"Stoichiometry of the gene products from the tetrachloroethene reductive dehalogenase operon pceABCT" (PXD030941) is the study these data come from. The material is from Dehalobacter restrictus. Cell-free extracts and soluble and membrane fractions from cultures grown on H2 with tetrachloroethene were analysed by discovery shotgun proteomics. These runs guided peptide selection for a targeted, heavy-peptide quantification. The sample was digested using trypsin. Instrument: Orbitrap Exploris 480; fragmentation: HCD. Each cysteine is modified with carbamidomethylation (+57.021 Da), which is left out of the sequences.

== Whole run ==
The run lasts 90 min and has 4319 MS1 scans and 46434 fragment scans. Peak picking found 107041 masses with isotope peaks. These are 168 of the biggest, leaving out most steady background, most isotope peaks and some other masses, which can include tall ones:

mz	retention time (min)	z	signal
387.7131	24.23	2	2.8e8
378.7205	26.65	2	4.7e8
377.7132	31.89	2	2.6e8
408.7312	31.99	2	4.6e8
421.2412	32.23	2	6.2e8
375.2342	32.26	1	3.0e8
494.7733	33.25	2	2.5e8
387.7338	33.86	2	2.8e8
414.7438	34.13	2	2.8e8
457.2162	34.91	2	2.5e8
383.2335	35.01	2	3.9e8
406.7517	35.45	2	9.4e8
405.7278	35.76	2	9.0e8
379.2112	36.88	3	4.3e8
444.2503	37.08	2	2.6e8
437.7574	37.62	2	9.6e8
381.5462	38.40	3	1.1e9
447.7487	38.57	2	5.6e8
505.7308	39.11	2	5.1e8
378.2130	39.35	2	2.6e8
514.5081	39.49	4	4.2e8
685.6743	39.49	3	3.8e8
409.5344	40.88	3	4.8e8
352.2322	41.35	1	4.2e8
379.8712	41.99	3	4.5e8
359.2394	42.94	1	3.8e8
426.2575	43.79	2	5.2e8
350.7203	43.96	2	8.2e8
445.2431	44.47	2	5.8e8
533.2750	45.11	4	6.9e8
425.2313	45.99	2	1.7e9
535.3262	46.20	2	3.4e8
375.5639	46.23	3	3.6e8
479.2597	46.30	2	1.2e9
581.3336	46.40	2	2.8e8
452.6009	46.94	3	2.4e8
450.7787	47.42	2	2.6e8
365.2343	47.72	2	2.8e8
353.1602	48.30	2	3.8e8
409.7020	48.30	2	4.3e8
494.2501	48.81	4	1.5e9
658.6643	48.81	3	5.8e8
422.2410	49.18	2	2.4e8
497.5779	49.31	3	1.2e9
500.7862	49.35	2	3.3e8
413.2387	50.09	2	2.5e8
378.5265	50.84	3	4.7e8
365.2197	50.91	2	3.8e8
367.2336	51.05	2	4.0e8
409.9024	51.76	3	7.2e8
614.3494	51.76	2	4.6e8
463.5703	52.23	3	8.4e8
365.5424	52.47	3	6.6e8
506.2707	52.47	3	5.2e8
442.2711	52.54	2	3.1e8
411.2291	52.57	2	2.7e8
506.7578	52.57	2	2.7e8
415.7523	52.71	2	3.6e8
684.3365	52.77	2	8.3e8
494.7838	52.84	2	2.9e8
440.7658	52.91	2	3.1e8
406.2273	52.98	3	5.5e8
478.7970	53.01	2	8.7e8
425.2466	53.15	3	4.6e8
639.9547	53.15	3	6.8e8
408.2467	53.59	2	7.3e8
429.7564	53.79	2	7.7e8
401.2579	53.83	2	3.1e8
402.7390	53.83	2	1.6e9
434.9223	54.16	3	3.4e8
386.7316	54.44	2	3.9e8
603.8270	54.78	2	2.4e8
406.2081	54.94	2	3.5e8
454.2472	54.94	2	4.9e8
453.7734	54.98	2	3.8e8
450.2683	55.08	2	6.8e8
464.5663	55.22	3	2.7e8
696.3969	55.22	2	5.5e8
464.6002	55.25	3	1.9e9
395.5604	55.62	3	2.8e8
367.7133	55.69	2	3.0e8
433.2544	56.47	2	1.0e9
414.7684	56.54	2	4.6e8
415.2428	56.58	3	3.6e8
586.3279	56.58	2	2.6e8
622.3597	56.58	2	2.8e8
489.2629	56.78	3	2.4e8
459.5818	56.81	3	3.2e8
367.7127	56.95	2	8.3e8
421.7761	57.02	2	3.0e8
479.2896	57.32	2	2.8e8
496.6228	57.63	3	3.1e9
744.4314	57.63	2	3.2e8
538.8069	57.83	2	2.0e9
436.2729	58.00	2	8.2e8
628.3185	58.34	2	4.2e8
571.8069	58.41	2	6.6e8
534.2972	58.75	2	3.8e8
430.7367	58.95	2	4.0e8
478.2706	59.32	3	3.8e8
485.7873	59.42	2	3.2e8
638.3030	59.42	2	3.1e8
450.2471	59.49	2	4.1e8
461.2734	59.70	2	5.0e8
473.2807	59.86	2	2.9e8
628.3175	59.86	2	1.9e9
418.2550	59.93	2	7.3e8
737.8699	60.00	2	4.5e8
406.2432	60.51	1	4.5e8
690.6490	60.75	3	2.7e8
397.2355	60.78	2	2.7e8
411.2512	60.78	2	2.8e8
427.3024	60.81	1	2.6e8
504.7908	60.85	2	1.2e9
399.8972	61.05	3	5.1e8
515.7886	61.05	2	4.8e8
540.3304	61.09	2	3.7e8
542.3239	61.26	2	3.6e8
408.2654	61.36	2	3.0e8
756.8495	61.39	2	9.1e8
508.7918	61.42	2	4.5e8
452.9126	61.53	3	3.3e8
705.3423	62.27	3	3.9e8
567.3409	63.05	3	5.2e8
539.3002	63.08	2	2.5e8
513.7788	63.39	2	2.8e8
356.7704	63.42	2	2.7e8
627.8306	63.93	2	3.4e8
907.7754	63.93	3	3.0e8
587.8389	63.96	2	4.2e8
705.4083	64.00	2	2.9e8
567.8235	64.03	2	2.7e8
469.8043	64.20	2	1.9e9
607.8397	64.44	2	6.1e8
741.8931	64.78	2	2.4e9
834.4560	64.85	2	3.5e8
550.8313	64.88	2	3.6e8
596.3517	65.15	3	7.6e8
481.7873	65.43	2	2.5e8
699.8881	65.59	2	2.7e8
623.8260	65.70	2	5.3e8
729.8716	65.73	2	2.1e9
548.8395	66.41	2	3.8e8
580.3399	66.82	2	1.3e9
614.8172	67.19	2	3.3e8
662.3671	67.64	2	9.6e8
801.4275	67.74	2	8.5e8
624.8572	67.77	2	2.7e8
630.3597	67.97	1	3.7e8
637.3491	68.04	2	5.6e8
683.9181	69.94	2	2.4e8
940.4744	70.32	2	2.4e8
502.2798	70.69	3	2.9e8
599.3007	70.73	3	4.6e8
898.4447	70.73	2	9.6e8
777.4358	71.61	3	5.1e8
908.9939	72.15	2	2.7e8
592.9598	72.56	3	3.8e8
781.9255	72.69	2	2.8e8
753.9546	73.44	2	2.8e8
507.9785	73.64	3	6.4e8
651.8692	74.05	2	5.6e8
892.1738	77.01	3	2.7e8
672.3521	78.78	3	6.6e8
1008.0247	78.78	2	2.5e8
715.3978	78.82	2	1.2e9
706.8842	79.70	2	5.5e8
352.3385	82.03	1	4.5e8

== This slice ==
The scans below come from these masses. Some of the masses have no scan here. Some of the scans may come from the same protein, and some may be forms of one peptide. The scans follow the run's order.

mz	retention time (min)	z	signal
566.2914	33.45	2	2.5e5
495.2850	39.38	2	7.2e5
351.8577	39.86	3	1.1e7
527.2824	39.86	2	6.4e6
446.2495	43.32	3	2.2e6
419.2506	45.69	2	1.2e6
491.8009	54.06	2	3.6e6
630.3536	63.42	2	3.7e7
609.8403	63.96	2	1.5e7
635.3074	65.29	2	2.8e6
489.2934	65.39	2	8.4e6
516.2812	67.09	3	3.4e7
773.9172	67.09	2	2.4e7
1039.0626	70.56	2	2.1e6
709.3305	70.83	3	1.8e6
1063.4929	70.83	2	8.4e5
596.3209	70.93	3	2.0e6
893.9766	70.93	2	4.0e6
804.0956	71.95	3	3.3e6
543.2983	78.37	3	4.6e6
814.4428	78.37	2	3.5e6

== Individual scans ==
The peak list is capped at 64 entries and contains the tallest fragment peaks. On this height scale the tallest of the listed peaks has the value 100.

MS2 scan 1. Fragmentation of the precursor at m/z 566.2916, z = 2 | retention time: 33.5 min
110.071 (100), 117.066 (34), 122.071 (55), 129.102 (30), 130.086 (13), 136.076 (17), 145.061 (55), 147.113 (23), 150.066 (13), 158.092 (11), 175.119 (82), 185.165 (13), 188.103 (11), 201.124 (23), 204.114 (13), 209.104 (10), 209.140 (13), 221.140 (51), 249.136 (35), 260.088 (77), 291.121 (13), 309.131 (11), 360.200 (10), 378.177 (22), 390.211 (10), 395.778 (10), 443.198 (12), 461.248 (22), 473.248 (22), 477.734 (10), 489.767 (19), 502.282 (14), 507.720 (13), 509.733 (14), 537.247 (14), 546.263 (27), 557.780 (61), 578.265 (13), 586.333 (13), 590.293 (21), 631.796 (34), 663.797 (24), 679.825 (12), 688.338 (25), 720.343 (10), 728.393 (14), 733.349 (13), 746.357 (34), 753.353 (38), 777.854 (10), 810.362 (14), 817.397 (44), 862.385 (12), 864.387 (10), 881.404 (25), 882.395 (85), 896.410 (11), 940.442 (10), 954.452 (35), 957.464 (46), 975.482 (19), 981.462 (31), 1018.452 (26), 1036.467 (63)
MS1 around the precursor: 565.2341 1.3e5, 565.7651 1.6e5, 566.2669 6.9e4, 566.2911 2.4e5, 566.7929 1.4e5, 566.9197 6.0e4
Fragment ions: y1-NH3 158.092; y1 175.119; p-NH3(2+) 557.780; b6 728.393; y6 733.349; y7 862.385; b8-NH3 940.442; b8 957.464; y8 975.482
Candidates:
- RLEETVNDR [99%]
Protein: DUF5343 domain-containing protein (GQ588_09085, A0A857DK68)

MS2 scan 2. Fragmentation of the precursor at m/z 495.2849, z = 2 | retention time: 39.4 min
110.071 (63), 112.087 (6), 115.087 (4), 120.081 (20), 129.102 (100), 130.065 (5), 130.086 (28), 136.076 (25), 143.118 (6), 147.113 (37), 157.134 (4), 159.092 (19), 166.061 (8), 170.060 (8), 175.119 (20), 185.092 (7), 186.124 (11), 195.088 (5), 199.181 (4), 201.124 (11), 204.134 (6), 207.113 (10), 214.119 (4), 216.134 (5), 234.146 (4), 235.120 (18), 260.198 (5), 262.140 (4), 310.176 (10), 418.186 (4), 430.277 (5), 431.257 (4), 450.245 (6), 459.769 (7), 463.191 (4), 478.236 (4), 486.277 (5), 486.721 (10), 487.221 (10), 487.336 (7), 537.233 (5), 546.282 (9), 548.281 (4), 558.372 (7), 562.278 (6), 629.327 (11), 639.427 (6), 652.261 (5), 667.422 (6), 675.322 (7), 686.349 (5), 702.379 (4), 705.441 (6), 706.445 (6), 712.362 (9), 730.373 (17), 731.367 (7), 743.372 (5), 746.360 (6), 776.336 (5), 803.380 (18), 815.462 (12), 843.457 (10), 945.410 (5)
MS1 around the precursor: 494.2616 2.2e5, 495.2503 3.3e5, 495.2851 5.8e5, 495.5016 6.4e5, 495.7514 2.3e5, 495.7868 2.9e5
Fragment ions: no ion series assigned
Candidates: no confident match

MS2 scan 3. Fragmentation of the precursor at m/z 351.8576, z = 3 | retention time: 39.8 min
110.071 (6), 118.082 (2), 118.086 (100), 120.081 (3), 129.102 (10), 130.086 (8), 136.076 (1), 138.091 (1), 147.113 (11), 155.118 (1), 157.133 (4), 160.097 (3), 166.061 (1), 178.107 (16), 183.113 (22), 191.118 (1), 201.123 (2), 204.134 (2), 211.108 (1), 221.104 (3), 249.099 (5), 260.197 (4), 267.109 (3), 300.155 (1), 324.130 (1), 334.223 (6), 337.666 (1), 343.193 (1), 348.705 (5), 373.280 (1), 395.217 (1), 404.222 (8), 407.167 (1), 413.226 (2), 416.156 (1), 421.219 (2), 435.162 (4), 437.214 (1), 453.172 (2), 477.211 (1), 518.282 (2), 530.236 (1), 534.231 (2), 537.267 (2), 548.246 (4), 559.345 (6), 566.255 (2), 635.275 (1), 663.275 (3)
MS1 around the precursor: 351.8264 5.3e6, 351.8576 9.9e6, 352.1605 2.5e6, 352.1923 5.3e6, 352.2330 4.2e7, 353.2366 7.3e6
Fragment ions: imm(H) 110.071; y1-H2O 129.102; y1-NH3 130.086; y1 147.113; a2 201.123; b2-H2O 211.108; y2 260.197; internal-GEL 300.155; internal-EHG 324.130; y6(2+) 348.705; y3 373.280; y7-H2O(2+) 404.222; y7(2+) 413.226; internal-HGEL 437.214; internal-EHGE 453.172; b4-H2O 477.211; b5-H2O 534.231; y5 559.345; b6-H2O 663.275
Candidates:
- EVEHGELLK [99%]
Protein: Protein-glutamate methylesterase/protein-glutamine glutaminase (cheB, A0A857DMB8)

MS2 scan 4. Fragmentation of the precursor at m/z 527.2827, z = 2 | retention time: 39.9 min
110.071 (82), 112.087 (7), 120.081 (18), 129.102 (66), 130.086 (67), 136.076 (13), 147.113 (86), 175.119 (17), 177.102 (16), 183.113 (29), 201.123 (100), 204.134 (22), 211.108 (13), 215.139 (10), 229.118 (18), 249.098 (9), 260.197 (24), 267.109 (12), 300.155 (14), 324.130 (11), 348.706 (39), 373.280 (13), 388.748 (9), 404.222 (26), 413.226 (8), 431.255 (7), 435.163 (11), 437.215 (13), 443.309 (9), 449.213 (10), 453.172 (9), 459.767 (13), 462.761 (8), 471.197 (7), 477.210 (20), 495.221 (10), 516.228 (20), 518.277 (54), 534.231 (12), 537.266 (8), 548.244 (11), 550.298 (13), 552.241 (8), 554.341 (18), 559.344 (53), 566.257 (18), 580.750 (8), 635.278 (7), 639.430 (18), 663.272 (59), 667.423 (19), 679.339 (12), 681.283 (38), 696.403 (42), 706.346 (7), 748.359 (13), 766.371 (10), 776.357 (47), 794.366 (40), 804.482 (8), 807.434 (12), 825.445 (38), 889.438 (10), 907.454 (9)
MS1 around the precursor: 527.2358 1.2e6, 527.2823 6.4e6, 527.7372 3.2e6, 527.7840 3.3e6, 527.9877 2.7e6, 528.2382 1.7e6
The same neutral mass as scan 3, in a different charge state and at about the same time. The peaks in common include scan 3's y1, y2, y3, y5, y6(2+) and y7(2+).
Fragment ions: imm(H) 110.071; y1-H2O 129.102; y1-NH3 130.086; y1 147.113; a2 201.123; b2-H2O 211.108; b2 229.118; internal-EH-H2O 249.098; y2 260.197; internal-EH 267.109; internal-GEL 300.155; internal-EHG 324.130; y6(2+) 348.706; y3 373.280; y7-H2O(2+) 404.222; y7(2+) 413.226; internal-HGEL 437.215; internal-EHGE 453.172; y8(2+) 462.761; b4-H2O 477.210; b4 495.221; p-H2O(2+) 518.277; b5-H2O 534.231; b5 552.241; y5 559.344; b6-H2O 663.272; b6 681.283; y6 696.403; a7 766.371; b7-H2O 776.357; b7 794.366; y7-H2O 807.434; y7 825.445; b8-H2O 889.438; b8 907.454
Candidates:
- EVEHGELLK [99%]
Protein: Protein-glutamate methylesterase/protein-glutamine glutaminase (cheB, A0A857DMB8)

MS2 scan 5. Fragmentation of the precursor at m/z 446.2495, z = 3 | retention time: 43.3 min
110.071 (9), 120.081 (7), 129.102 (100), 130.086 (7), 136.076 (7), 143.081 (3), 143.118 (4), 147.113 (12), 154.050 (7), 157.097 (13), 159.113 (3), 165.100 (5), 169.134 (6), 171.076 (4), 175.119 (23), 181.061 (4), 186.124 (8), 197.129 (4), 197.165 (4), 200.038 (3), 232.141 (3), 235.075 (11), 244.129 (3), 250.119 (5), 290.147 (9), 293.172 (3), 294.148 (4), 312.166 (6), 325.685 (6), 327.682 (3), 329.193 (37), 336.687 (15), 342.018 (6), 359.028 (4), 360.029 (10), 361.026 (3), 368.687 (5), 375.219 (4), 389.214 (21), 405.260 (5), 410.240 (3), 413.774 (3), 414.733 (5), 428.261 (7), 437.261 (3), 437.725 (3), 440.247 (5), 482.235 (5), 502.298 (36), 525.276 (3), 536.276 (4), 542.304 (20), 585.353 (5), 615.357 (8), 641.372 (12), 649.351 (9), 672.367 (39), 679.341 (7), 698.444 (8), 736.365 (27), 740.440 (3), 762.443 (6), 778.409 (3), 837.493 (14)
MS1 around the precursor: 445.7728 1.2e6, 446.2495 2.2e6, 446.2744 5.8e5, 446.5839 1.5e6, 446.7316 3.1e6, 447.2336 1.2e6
Fragment ions: y3(2+) 165.100; y1 175.119; y2 232.141; b6-H2O(2+) 290.147; y3-NH3 312.166; y3 329.193; b8-H2O(2+) 389.214; internal-PVVN 410.240; y4 428.261; p-H2O(3+) 440.247; b5-H2O 482.235; y5-NH3 525.276; y5 542.304; y6 641.372; b7-NH3 679.341; y7 740.440; b8-NH3 778.409; y8 837.493
Candidates:
- QDAGKPVVNVPGR [99%]
Protein: Protein-glutamate methylesterase/protein-glutamine glutaminase (cheB, A0A857DMB8)

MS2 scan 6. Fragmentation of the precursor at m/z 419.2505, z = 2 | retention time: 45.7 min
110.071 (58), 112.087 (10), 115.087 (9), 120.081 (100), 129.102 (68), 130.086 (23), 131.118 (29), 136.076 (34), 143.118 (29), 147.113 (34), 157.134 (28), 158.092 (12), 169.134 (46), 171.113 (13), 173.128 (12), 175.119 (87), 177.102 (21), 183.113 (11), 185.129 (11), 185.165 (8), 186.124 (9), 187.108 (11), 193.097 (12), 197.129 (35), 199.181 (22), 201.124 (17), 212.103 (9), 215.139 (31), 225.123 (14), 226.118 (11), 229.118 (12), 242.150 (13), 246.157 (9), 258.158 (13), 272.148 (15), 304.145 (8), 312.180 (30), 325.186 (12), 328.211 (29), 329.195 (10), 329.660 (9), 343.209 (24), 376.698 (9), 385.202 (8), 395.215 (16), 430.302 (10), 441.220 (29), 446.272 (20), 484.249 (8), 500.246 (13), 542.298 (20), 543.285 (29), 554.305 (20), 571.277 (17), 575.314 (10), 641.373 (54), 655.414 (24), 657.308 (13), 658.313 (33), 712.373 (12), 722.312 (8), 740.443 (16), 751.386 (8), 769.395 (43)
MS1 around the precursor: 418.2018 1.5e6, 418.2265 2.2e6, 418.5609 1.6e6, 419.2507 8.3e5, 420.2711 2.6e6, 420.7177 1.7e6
Relative to scan 5, the neutral mass is about 499.24 Da lighter. The peaks in common include scan 5's y1, y3, y6 and y7.
Fragment ions: imm(R-NH3) 112.087; y1-NH3 158.092; a2 169.134; y1 175.119; b2 197.129; y3 329.195; y6 641.373; y7 740.443
Candidates:
- PVVNVPGR [99%]
Protein: Protein-glutamate methylesterase/protein-glutamine glutaminase (cheB, A0A857DMB8)

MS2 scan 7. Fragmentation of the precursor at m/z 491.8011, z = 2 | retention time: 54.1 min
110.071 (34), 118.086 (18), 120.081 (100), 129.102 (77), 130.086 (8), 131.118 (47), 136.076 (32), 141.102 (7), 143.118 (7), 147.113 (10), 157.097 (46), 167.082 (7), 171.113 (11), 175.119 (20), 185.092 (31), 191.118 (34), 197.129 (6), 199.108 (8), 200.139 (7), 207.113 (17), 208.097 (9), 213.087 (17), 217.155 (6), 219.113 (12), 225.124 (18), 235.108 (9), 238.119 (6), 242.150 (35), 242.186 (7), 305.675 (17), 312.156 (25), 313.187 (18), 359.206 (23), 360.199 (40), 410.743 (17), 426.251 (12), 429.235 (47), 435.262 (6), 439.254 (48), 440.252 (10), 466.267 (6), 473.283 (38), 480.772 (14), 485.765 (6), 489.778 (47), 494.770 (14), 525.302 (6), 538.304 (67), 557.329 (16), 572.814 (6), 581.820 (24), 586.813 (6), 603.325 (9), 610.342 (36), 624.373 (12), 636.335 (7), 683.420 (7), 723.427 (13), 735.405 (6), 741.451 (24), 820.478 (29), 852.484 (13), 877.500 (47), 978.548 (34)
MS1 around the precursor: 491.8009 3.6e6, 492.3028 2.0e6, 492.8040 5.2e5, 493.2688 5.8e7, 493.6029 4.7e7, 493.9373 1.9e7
Fragment ions: y1 118.086; y2 217.155; b2-NH3 225.124; b2 242.150; b3 313.187; y8-H2O(2+) 426.251; y4 429.235; y8(2+) 435.262; y5 557.329; y7 741.451; y8-NH3 852.484
Candidates:
- LQALKPDVV [99%]
Protein: Protein-glutamate methylesterase/protein-glutamine glutaminase (cheB, A0A857DMB8)

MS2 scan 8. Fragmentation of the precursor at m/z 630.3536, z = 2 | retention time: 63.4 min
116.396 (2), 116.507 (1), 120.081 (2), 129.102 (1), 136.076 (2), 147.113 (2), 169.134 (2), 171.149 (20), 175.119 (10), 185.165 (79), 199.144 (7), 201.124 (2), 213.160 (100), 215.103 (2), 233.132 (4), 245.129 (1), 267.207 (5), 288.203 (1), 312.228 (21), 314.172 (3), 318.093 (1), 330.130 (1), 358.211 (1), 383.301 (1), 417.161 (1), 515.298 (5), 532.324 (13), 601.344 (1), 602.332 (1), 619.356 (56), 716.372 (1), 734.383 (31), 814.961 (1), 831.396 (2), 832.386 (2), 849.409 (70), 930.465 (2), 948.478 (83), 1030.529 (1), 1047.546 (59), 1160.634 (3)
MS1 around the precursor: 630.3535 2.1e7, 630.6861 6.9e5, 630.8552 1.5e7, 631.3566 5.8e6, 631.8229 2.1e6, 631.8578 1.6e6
Fragment ions: imm(F) 120.081; internal-VV-CO 171.149; y1 175.119; a2 185.165; internal-VV 199.144; b2 213.160; internal-VD 215.103; internal-PF 245.129; y2 288.203; b3 312.228; internal-VVD 314.172; internal-DDS 318.093; internal-VDD 330.130; internal-PFI 358.211; internal-VDDS 417.161; y4-NH3 515.298; y4 532.324; y5-H2O 601.344; y5-NH3 602.332; y5 619.356; y6-H2O 716.372; y6 734.383; y7-H2O 831.396; y7-NH3 832.386; y7 849.409; y8-H2O 930.465; y8 948.478; y9-NH3 1030.529; y9 1047.546; y10 1160.634
Candidates:
- VLVVDDSPFIR [99%]
Protein: Protein-glutamate methylesterase/protein-glutamine glutaminase (cheB, A0A857DMB8)

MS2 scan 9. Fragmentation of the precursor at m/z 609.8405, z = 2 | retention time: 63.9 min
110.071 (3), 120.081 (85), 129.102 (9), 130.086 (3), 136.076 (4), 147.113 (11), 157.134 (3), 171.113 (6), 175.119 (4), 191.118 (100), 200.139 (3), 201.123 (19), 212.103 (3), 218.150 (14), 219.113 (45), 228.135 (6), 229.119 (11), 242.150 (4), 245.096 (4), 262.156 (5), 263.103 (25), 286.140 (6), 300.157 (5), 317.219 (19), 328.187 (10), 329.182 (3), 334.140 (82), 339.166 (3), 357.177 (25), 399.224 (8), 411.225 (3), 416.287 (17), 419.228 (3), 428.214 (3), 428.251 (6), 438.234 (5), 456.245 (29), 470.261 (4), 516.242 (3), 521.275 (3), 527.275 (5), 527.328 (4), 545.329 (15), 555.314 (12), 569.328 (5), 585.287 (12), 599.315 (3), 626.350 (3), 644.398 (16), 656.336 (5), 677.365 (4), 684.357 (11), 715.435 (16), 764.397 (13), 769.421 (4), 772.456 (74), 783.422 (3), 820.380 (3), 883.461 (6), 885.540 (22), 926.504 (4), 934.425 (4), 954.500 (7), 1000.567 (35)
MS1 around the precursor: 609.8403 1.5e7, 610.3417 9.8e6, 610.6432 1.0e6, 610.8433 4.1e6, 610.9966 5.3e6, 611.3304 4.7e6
Fragment ions: imm(F) 120.081; y1-H2O 129.102; y1-NH3 130.086; y1 147.113; internal-LG 171.113; a2 191.118; y2-H2O 200.139; y2-NH3 201.123; y2 218.150; b2 219.113; internal-GAV 228.135; internal-DL 229.119; internal-LGA 242.150; internal-FD 263.103; internal-DLG 286.140; internal-AVE 300.157; y3 317.219; internal-VEV 328.187; b3 334.140; internal-DLGA 357.177; internal-AVEV 399.224; y4 416.287; y5 545.329; y6 644.398; b7-H2O 656.336; y7 715.435; y8 772.456; y9 885.540; y10 1000.567
Candidates:
- AFDLGAVEVVAK [99%]
Protein: Protein-glutamate methylesterase/protein-glutamine glutaminase (cheB, A0A857DMB8)

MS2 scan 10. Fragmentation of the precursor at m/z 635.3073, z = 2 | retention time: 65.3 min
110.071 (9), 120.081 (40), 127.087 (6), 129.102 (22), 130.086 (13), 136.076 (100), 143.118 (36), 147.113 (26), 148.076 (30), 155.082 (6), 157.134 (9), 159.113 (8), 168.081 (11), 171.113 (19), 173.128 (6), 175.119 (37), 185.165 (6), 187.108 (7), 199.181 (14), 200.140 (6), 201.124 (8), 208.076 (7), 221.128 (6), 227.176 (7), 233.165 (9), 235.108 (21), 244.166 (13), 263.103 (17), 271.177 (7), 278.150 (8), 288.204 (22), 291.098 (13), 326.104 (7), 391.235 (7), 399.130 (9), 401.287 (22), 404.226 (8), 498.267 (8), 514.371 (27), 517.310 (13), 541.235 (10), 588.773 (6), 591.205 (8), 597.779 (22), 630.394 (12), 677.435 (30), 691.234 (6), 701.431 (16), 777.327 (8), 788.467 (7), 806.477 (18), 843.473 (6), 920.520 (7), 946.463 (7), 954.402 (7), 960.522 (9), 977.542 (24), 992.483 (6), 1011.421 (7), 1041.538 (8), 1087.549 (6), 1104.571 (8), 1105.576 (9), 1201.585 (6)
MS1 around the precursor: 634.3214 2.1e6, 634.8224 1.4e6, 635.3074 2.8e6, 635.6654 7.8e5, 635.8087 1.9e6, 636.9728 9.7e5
Fragment ions: no ion series assigned
Candidates: no peptide assigned

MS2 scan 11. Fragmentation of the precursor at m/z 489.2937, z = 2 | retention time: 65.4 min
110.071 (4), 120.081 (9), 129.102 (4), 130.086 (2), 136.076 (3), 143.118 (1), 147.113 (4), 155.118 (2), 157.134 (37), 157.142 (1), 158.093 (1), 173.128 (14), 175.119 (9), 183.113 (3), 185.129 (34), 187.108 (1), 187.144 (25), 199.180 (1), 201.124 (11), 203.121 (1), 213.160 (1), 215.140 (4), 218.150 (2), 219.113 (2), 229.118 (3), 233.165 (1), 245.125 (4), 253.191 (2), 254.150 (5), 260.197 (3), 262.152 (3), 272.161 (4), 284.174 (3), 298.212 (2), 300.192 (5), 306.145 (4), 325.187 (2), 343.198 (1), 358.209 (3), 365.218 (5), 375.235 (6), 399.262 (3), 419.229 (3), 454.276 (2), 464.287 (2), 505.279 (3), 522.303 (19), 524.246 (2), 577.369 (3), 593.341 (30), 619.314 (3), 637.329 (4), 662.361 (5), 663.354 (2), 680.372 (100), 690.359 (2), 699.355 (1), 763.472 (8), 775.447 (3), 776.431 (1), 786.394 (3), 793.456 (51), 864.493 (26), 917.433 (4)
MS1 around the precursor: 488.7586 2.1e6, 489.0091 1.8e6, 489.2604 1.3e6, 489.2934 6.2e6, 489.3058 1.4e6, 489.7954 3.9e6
Fragment ions: imm(F) 120.081; a2 157.134; y1-NH3 158.093; internal-IS-CO 173.128; y1 175.119; internal-IS-H2O 183.113; b2 185.129; internal-IS 201.124; internal-AF 219.113; y2-NH3 245.125; internal-AIS-H2O 254.150; y2 262.152; internal-AIS 272.161; b3 298.212; internal-SAF 306.145; internal-AISA 343.198; y3-NH3 358.209; y3 375.235; internal-ISAF 419.229; y4-NH3 505.279; y4 522.303; y5 593.341; y6-H2O 662.361; y6 680.372; y7-H2O 775.447; y7-NH3 776.431; y7 793.456; y8 864.493
Candidates:
- LAISAFLSR [99%]
Protein: Tetratricopeptide repeat protein (GQ588_14675, A0A857DKH3)
Probable co-eluting peptide: LAHDSLVVTVMSNMGLHK [z=4] - y1 147.113; y2 284.174; y4 454.276; b5 524.246; b6 637.329; y7 786.394; y8 917.433

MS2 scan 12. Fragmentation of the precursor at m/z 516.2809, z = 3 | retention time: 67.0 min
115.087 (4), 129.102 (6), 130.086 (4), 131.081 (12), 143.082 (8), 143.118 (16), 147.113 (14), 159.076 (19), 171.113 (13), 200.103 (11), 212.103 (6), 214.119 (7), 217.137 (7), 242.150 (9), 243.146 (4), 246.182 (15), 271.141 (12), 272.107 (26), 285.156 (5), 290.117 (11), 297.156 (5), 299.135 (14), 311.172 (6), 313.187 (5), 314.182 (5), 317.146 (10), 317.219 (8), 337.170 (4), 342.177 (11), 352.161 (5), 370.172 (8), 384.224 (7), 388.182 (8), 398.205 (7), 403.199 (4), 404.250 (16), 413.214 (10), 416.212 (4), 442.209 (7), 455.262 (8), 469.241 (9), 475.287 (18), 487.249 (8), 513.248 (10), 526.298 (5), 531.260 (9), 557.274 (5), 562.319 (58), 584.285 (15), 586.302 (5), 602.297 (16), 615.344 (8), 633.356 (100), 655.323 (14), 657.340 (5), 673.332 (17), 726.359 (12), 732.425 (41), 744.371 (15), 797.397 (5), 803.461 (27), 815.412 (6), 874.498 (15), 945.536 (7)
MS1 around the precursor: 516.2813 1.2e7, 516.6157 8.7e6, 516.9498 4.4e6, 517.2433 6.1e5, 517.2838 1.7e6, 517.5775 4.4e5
Fragment ions: internal-AA-CO 115.087; y1-H2O 129.102; y1-NH3 130.086; a2 131.081; internal-AA 143.082; internal-LG-CO 143.118; y1 147.113; b2 159.076; internal-LG 171.113; internal-GAA 200.103; internal-AAA 214.119; internal-LGA 242.150; y2 246.182; internal-GAAA 271.141; b3-H2O 272.107; internal-AAAA 285.156; b3 290.117; internal-LGAA 313.187; internal-ASAS 317.146; y3 317.219; b4 403.199; y4 404.250; b5-H2O 442.209; y5 475.287; b6-H2O 513.248; b6 531.260; y6 562.319; b7-H2O 584.285; b7 602.297; y7-H2O 615.344; y7 633.356; b8-H2O 655.323; b8 673.332; b9-H2O 726.359; y8 732.425; b9 744.371; b10-H2O 797.397; y9 803.461; b10 815.412; y10 874.498; y11 945.536
Candidates:
- ASMLGAAAAAVASASAVK [99%]
Protein: Reductive dehalogenase (GQ588_12255, A0A857DJ41)

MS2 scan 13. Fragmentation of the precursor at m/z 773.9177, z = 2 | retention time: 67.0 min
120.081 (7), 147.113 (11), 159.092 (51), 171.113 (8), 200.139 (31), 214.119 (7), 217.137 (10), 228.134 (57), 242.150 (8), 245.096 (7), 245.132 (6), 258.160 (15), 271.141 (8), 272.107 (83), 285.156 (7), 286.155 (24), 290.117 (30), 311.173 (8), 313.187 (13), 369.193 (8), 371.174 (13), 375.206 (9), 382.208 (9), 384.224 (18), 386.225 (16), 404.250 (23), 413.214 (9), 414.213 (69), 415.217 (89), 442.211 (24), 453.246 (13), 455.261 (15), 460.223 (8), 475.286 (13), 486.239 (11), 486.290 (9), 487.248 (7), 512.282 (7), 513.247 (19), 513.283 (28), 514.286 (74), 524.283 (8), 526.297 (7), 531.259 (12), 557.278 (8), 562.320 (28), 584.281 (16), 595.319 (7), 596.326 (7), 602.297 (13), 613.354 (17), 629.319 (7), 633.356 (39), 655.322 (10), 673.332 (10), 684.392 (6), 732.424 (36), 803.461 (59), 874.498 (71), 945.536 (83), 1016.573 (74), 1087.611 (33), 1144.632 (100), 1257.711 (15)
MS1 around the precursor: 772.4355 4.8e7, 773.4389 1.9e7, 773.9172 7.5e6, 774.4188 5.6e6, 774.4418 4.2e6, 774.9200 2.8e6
Same neutral mass as scan 12, at another charge and at about the same time. Shared peaks include that scan's y4, y5, y6, y7, y8, y9, y10 and y11.
Fragment ions: y1 147.113; internal-LG 171.113; internal-AAA 214.119; internal-ML-CO 217.137; internal-LGA 242.150; internal-ML 245.132; internal-GAAA 271.141; b3-H2O 272.107; internal-AAAA 285.156; b3 290.117; internal-LGAA 313.187; y4 404.250; b5-H2O 442.211; b5 460.223; y5 475.286; b6-H2O 513.247; b6 531.259; y6 562.320; b7-H2O 584.281; b7 602.297; y7 633.356; b8-H2O 655.322; b8 673.332; y8 732.424; y9 803.461; y10 874.498; y11 945.536; y12 1016.573; y13 1087.611; y14 1144.632; y15 1257.711
Candidates:
- ASMLGAAAAAVASASAVK [99%]
Protein: Reductive dehalogenase (GQ588_12255, A0A857DJ41)

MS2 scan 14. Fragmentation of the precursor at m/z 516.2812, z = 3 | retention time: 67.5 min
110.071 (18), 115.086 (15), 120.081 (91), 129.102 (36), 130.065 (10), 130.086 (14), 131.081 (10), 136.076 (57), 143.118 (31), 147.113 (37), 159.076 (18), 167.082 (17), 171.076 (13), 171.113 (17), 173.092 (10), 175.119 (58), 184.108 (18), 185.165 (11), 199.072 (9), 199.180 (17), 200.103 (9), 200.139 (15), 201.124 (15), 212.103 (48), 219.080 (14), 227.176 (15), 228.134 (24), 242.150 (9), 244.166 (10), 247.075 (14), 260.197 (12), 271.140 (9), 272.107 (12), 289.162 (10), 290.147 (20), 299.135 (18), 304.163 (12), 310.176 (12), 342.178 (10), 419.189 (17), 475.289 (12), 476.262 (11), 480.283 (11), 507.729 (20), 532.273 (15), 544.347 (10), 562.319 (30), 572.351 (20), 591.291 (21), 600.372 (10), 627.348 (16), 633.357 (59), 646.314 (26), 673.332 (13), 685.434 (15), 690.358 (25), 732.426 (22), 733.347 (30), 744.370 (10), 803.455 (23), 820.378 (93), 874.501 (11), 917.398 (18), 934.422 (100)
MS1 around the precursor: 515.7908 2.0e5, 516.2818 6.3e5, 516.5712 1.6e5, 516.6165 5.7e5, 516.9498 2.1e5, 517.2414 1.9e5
The same precursor as scan 12 and at about the same time. Recurring here: scan 12's b9, y1, y5, y6, y7, y8, y9 and y10.
Fragment ions: y1-H2O 129.102; y1-NH3 130.086; a2 131.081; y1 147.113; b2 159.076; b3-H2O 272.107; y5 475.289; y6 562.319; y7 633.357; b8 673.332; y8 732.426; b9 744.370; y9 803.455; y10 874.501
Candidates:
- ASMLGAAAAAVASASAVK [90%]
Protein: Reductive dehalogenase (GQ588_12255, A0A857DJ41)

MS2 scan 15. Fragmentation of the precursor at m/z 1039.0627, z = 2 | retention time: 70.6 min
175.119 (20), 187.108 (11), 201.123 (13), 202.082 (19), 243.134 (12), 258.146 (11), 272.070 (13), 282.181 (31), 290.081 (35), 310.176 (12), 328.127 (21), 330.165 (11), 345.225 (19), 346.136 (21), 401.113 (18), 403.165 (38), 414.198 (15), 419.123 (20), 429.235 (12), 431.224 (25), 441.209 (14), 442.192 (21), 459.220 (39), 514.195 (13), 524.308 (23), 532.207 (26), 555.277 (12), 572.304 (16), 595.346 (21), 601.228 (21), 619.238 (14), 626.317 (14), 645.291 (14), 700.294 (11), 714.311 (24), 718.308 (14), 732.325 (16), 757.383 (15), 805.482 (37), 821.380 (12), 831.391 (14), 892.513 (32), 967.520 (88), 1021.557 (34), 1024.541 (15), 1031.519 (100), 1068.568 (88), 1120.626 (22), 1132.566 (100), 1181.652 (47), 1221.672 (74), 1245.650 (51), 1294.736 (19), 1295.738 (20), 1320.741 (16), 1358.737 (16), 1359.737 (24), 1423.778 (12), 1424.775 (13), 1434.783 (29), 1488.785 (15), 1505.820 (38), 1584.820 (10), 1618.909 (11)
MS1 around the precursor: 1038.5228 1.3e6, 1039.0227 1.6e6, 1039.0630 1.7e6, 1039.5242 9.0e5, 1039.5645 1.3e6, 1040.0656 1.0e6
Fragment ions: b2 202.082; internal-SGL 258.146; internal-PIA 282.181; y2 310.176; b4-H2O 328.127; internal-TVE 330.165; b4 346.136; internal-VTVE 429.235; a5 431.224; b5-H2O 441.209; b5-NH3 442.192; b5 459.220; y4 524.308; b6-NH3 555.277; b6 572.304; y5 595.346; b7-NH3 626.317; b8 757.383; y7 805.482; y8 892.513; y9 1021.557; y10 1120.626; y11 1221.672; y12 1320.741; y13 1434.783; y14-NH3 1488.785; y14 1505.820; y15 1618.909
Candidates:
- NSSGLIANVTVESPIATLYK [99%]
Protein: Protein-glutamate methylesterase/protein-glutamine glutaminase (cheB, A0A857DMB8)

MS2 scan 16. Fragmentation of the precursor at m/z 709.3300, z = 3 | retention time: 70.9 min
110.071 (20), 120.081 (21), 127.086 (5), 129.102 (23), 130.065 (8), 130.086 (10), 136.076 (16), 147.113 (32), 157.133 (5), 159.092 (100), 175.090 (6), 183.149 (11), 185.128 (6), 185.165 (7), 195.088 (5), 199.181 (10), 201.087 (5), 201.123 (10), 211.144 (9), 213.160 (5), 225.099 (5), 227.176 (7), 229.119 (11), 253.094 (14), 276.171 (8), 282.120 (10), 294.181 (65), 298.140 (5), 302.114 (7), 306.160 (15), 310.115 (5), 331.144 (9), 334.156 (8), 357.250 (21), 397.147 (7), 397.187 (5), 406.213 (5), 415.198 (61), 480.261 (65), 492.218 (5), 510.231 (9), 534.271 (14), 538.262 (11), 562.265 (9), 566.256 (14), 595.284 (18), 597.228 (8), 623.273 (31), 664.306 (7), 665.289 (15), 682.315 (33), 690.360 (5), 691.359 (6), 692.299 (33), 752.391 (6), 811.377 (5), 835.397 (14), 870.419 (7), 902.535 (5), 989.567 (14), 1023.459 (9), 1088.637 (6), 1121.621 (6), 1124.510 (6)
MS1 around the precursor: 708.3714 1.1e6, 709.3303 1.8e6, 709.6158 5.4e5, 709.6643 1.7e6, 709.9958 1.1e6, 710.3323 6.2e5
Fragment ions: y1-H2O 129.102; y1-NH3 130.086; y1 147.113; b2 201.087; y4 406.213; y9 835.397; y11 1023.459; y12 1124.510
Candidates:
- EAGAGVMGVVMTGMGSDGLAGMK [90%]
Protein: Protein-glutamate methylesterase/protein-glutamine glutaminase (cheB, A0A857DMB8)

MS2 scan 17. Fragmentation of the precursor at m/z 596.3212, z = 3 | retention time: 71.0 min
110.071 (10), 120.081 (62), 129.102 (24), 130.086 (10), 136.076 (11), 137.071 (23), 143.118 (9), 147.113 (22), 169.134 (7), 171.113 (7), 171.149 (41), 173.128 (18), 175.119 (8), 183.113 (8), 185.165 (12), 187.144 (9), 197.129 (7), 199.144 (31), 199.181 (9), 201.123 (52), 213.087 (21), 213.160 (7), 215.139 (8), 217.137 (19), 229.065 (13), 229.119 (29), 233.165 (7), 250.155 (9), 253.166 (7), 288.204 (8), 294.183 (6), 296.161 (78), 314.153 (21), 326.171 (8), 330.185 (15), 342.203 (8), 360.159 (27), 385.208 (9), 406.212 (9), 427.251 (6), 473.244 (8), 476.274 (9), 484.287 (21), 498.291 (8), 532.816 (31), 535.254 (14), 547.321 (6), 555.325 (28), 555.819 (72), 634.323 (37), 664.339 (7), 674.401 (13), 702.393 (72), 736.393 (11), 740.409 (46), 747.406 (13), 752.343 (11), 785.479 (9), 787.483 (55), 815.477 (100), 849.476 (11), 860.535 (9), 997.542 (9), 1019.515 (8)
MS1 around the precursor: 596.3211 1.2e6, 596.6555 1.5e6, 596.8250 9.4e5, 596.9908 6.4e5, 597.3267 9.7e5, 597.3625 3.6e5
Fragment ions: y1-H2O 129.102; y1-NH3 130.086; y1 147.113; a2 171.149; b2 199.144; b3 330.185; y3 406.212; y8-NH3(2+) 473.244; y4 535.254; y5 634.323; y6 747.406; y9 1019.515
Candidates:
- VVMLPDIGNTIVECVK [99%]
Protein: Protein-glutamate methylesterase/protein-glutamine glutaminase (cheB, A0A857DMB8)

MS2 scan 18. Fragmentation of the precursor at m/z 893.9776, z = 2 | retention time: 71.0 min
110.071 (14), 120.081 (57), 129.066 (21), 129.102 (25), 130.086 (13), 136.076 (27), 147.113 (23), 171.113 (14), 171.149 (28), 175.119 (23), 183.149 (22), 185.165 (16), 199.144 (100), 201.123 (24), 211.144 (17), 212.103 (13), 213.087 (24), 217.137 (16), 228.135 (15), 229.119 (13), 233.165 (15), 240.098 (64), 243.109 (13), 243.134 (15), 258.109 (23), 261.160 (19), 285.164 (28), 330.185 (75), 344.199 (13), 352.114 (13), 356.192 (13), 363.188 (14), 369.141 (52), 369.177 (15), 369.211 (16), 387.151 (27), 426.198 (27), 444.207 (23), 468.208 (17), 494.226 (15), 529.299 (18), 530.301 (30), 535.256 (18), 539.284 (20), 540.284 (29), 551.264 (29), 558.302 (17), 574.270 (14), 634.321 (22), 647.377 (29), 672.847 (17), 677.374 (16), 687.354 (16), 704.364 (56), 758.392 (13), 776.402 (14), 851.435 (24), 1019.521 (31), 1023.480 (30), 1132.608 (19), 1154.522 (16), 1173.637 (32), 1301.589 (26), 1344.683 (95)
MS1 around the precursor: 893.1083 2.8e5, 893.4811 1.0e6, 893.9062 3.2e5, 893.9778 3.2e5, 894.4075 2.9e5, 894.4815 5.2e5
Same neutral mass as scan 17, at another charge and at about the same time. Recurring here: that scan's b2, b3, y1, y4, y5 and y9.
Fragment ions: y1-H2O 129.102; y1-NH3 130.086; y1 147.113; a2 171.149; b2 199.144; b3 330.185; internal-VML 344.199; y4 535.256; y5 634.321; y12(2+) 672.847; y9 1019.521; y10 1132.608; y12 1344.683
Candidates:
- VVMLPDIGNTIVECVK [99%]
Protein: Protein-glutamate methylesterase/protein-glutamine glutaminase (cheB, A0A857DMB8)
Probable co-eluting peptide: EQEVFMGDFPLMTDK [z=2] - b2 258.109; y3 363.188; b3 387.151; y4 494.226; y6 704.364; y7 851.435; y9 1023.480; y10 1154.522; y11 1301.589

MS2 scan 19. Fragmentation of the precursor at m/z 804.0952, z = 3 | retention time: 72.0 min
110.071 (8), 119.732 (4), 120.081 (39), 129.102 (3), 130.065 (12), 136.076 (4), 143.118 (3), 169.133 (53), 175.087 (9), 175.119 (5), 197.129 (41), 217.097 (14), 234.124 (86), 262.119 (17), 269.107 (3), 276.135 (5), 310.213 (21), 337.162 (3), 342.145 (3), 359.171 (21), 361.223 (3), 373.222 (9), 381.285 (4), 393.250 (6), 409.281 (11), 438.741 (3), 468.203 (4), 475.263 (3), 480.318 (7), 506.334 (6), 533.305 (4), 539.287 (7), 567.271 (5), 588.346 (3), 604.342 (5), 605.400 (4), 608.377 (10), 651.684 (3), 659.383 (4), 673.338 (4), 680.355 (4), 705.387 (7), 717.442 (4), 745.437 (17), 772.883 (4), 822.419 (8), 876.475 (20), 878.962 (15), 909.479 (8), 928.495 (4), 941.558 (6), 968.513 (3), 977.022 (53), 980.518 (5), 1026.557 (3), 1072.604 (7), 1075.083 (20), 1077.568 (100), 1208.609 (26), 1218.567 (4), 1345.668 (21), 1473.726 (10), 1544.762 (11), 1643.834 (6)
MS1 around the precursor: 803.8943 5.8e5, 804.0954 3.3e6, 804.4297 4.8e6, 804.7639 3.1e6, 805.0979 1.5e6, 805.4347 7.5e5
Fragment ions: imm(H) 110.071; imm(F) 120.081; internal-PV-CO 169.133; y1 175.119; internal-PV 197.129; a2 234.124; b2 262.119; internal-HM 269.107; internal-AGF 276.135; internal-PVI 310.213; internal-AQH 337.162; b3-NH3 342.145; b3 359.171; internal-PVPV 393.250; internal-VPVI 409.281; internal-AQHM 468.203; internal-PVIVA 480.318; internal-PVPVI 506.334; y5 533.305; y11(2+) 539.287; y6 604.342; internal-PVPVIV 605.400; internal-PVIVAQ 608.377; y13(2+) 673.338; y7 705.387; y15(2+) 772.883; y16(2+) 822.419; y17(2+) 878.962; y9 909.479; y18(2+) 928.495; y19-NH3(2+) 968.513; y19(2+) 977.022; y10 980.518; y20(2+) 1026.557; y11 1077.568; y12 1208.609; y13 1345.668; y14 1473.726; y15 1544.762; y16 1643.834
Candidates:
- NFPVPVIVAQHMPAGFTASLASR [99%]
Protein: Protein-glutamate methylesterase/protein-glutamine glutaminase (cheB, A0A857DMB8)

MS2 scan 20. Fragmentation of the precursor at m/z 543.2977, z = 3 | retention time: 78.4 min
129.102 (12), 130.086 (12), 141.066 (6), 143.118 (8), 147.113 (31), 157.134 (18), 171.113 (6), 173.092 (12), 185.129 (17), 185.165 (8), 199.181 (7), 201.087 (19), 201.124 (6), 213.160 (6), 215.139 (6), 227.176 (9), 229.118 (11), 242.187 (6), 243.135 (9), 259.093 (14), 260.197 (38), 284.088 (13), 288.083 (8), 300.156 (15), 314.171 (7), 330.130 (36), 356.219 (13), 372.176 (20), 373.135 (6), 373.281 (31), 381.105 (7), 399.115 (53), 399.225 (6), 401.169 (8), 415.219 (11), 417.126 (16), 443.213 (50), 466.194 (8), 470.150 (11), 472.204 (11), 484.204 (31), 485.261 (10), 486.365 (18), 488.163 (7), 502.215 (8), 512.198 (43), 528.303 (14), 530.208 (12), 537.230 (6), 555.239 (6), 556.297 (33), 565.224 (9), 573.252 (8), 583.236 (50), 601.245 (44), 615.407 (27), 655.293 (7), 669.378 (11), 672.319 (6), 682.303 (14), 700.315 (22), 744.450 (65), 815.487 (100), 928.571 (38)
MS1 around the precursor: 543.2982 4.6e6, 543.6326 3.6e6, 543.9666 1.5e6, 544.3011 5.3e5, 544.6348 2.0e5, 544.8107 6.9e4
Fragment ions: y1-H2O 129.102; y1-NH3 130.086; internal-AV-CO 143.118; y1 147.113; internal-LA-CO 157.134; internal-AV 171.113; internal-AE-CO 173.092; internal-LA 185.129; internal-VL-CO 185.165; internal-II-CO 199.181; internal-AE 201.087; internal-DL-CO 201.124; internal-VL 213.160; internal-EI-CO 215.139; internal-II 227.176; internal-DL 229.118; y2-H2O 242.187; internal-EI 243.135; internal-EE 259.093; y2 260.197; b3-H2O 284.088; internal-GDD 288.083; internal-DLA 300.156; internal-LAE 314.171; internal-AEE 330.130; internal-EII 356.219; internal-EEI 372.176; y3 373.281; b4-H2O 399.115; internal-DLAV 399.225; internal-GDDL 401.169; b4 417.126; internal-LAEE 443.213; internal-EEII 485.261; y4 486.365; a5 502.215; b5-H2O 512.198; b5 530.208; a6 573.252; b6-H2O 583.236; b6 601.245; y5 615.407; a7 672.319; b7-H2O 682.303; b7 700.315; y6 744.450; y7 815.487; y8 928.571
Candidates:
- EGDDLAVLAEEIILK [99%]
Protein: Protein-glutamate methylesterase/protein-glutamine glutaminase (cheB, A0A857DMB8)

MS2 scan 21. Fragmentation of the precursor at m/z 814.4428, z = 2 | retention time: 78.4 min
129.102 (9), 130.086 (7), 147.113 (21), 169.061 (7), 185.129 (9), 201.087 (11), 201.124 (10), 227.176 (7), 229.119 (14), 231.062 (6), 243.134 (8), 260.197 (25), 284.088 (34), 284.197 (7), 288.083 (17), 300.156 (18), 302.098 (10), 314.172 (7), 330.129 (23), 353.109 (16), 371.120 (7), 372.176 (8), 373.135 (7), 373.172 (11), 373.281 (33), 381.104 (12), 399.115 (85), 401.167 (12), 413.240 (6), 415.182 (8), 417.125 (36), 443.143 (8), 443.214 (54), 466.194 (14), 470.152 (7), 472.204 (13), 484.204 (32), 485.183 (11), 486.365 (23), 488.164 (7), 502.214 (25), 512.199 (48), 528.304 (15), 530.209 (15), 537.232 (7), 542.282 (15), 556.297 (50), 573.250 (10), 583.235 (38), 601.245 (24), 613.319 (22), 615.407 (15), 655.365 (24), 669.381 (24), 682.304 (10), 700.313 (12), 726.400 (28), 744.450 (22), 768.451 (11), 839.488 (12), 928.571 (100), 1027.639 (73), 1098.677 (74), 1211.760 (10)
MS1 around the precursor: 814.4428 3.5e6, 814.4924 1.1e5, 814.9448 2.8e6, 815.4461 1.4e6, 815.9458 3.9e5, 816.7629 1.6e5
The same neutral mass as scan 20, in a different charge state and at about the same time. Recurring here: scan 20's b7, y1, y2, y3, y4, y5, y6 and y8.
Fragment ions: y1-H2O 129.102; y1-NH3 130.086; y1 147.113; b2-H2O 169.061; internal-LA 185.129; internal-AE 201.087; internal-DL-CO 201.124; internal-II 227.176; internal-DL 229.119; internal-DD 231.062; internal-EI 243.134; y2 260.197; b3-H2O 284.088; internal-LAV 284.197; internal-GDD 288.083; internal-DLA 300.156; b3 302.098; internal-LAE 314.172; internal-AEE 330.129; internal-EEI 372.176; y3 373.281; b4-H2O 399.115; internal-GDDL 401.167; internal-VLAE 413.240; internal-DDLA 415.182; b4 417.125; internal-LAEE 443.214; y4 486.365; a5 502.214; b5-H2O 512.199; b5 530.209; a6 573.250; b6-H2O 583.235; b6 601.245; y5 615.407; b7-H2O 682.304; b7 700.313; y6 744.450; y8 928.571; y9 1027.639; y10 1098.677; y11 1211.760
Candidates:
- EGDDLAVLAEEIILK [99%]
Protein: Protein-glutamate methylesterase/protein-glutamine glutaminase (cheB, A0A857DMB8)

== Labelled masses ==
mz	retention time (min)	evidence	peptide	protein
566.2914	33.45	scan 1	RLEETVNDR	DUF5343 domain-containing protein (A0A857DK68)
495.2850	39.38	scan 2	not assigned	-
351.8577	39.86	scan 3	EVEHGELLK	cheB
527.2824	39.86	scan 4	EVEHGELLK	cheB
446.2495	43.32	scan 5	QDAGKPVVNVPGR	cheB
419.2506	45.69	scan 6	PVVNVPGR	cheB
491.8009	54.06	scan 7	LQALKPDVV	cheB
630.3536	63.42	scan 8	VLVVDDSPFIR	cheB
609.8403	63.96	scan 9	AFDLGAVEVVAK	cheB
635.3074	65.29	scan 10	not assigned	-
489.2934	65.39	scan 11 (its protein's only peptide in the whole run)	LAISAFLSR	Tetratricopeptide repeat protein (A0A857DKH3) (rests on one peptide)
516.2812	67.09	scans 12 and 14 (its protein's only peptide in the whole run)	ASMLGAAAAAVASASAVK	Reductive dehalogenase (A0A857DJ41) (rests on one peptide)
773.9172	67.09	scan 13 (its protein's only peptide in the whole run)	ASMLGAAAAAVASASAVK	Reductive dehalogenase (A0A857DJ41) (rests on one peptide)
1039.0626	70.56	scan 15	NSSGLIANVTVESPIATLYK	cheB
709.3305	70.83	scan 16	EAGAGVMGVVMTGMGSDGLAGMK	cheB
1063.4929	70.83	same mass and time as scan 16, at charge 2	EAGAGVMGVVMTGMGSDGLAGMK	cheB
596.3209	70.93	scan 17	VVMLPDIGNTIVECVK	cheB
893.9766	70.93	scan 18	VVMLPDIGNTIVECVK	cheB
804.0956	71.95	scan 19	NFPVPVIVAQHMPAGFTASLASR	cheB
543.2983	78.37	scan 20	EGDDLAVLAEEIILK	cheB
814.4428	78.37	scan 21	EGDDLAVLAEEIILK	cheB

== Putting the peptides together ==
- Scans 3, 4, 5, 6, 7, 8, 9, 15, 16, 17, 18, 19, 20 and 21: 11 peptides of Protein-glutamate methylesterase/protein-glutamine glutaminase (cheB, A0A857DMB8). These scans cover residues 10-20, 49-57, 100-111, 116-130, 167-179, 206-228, 239-247, 265-284, 297-319 and 354-369 of its 371 residues.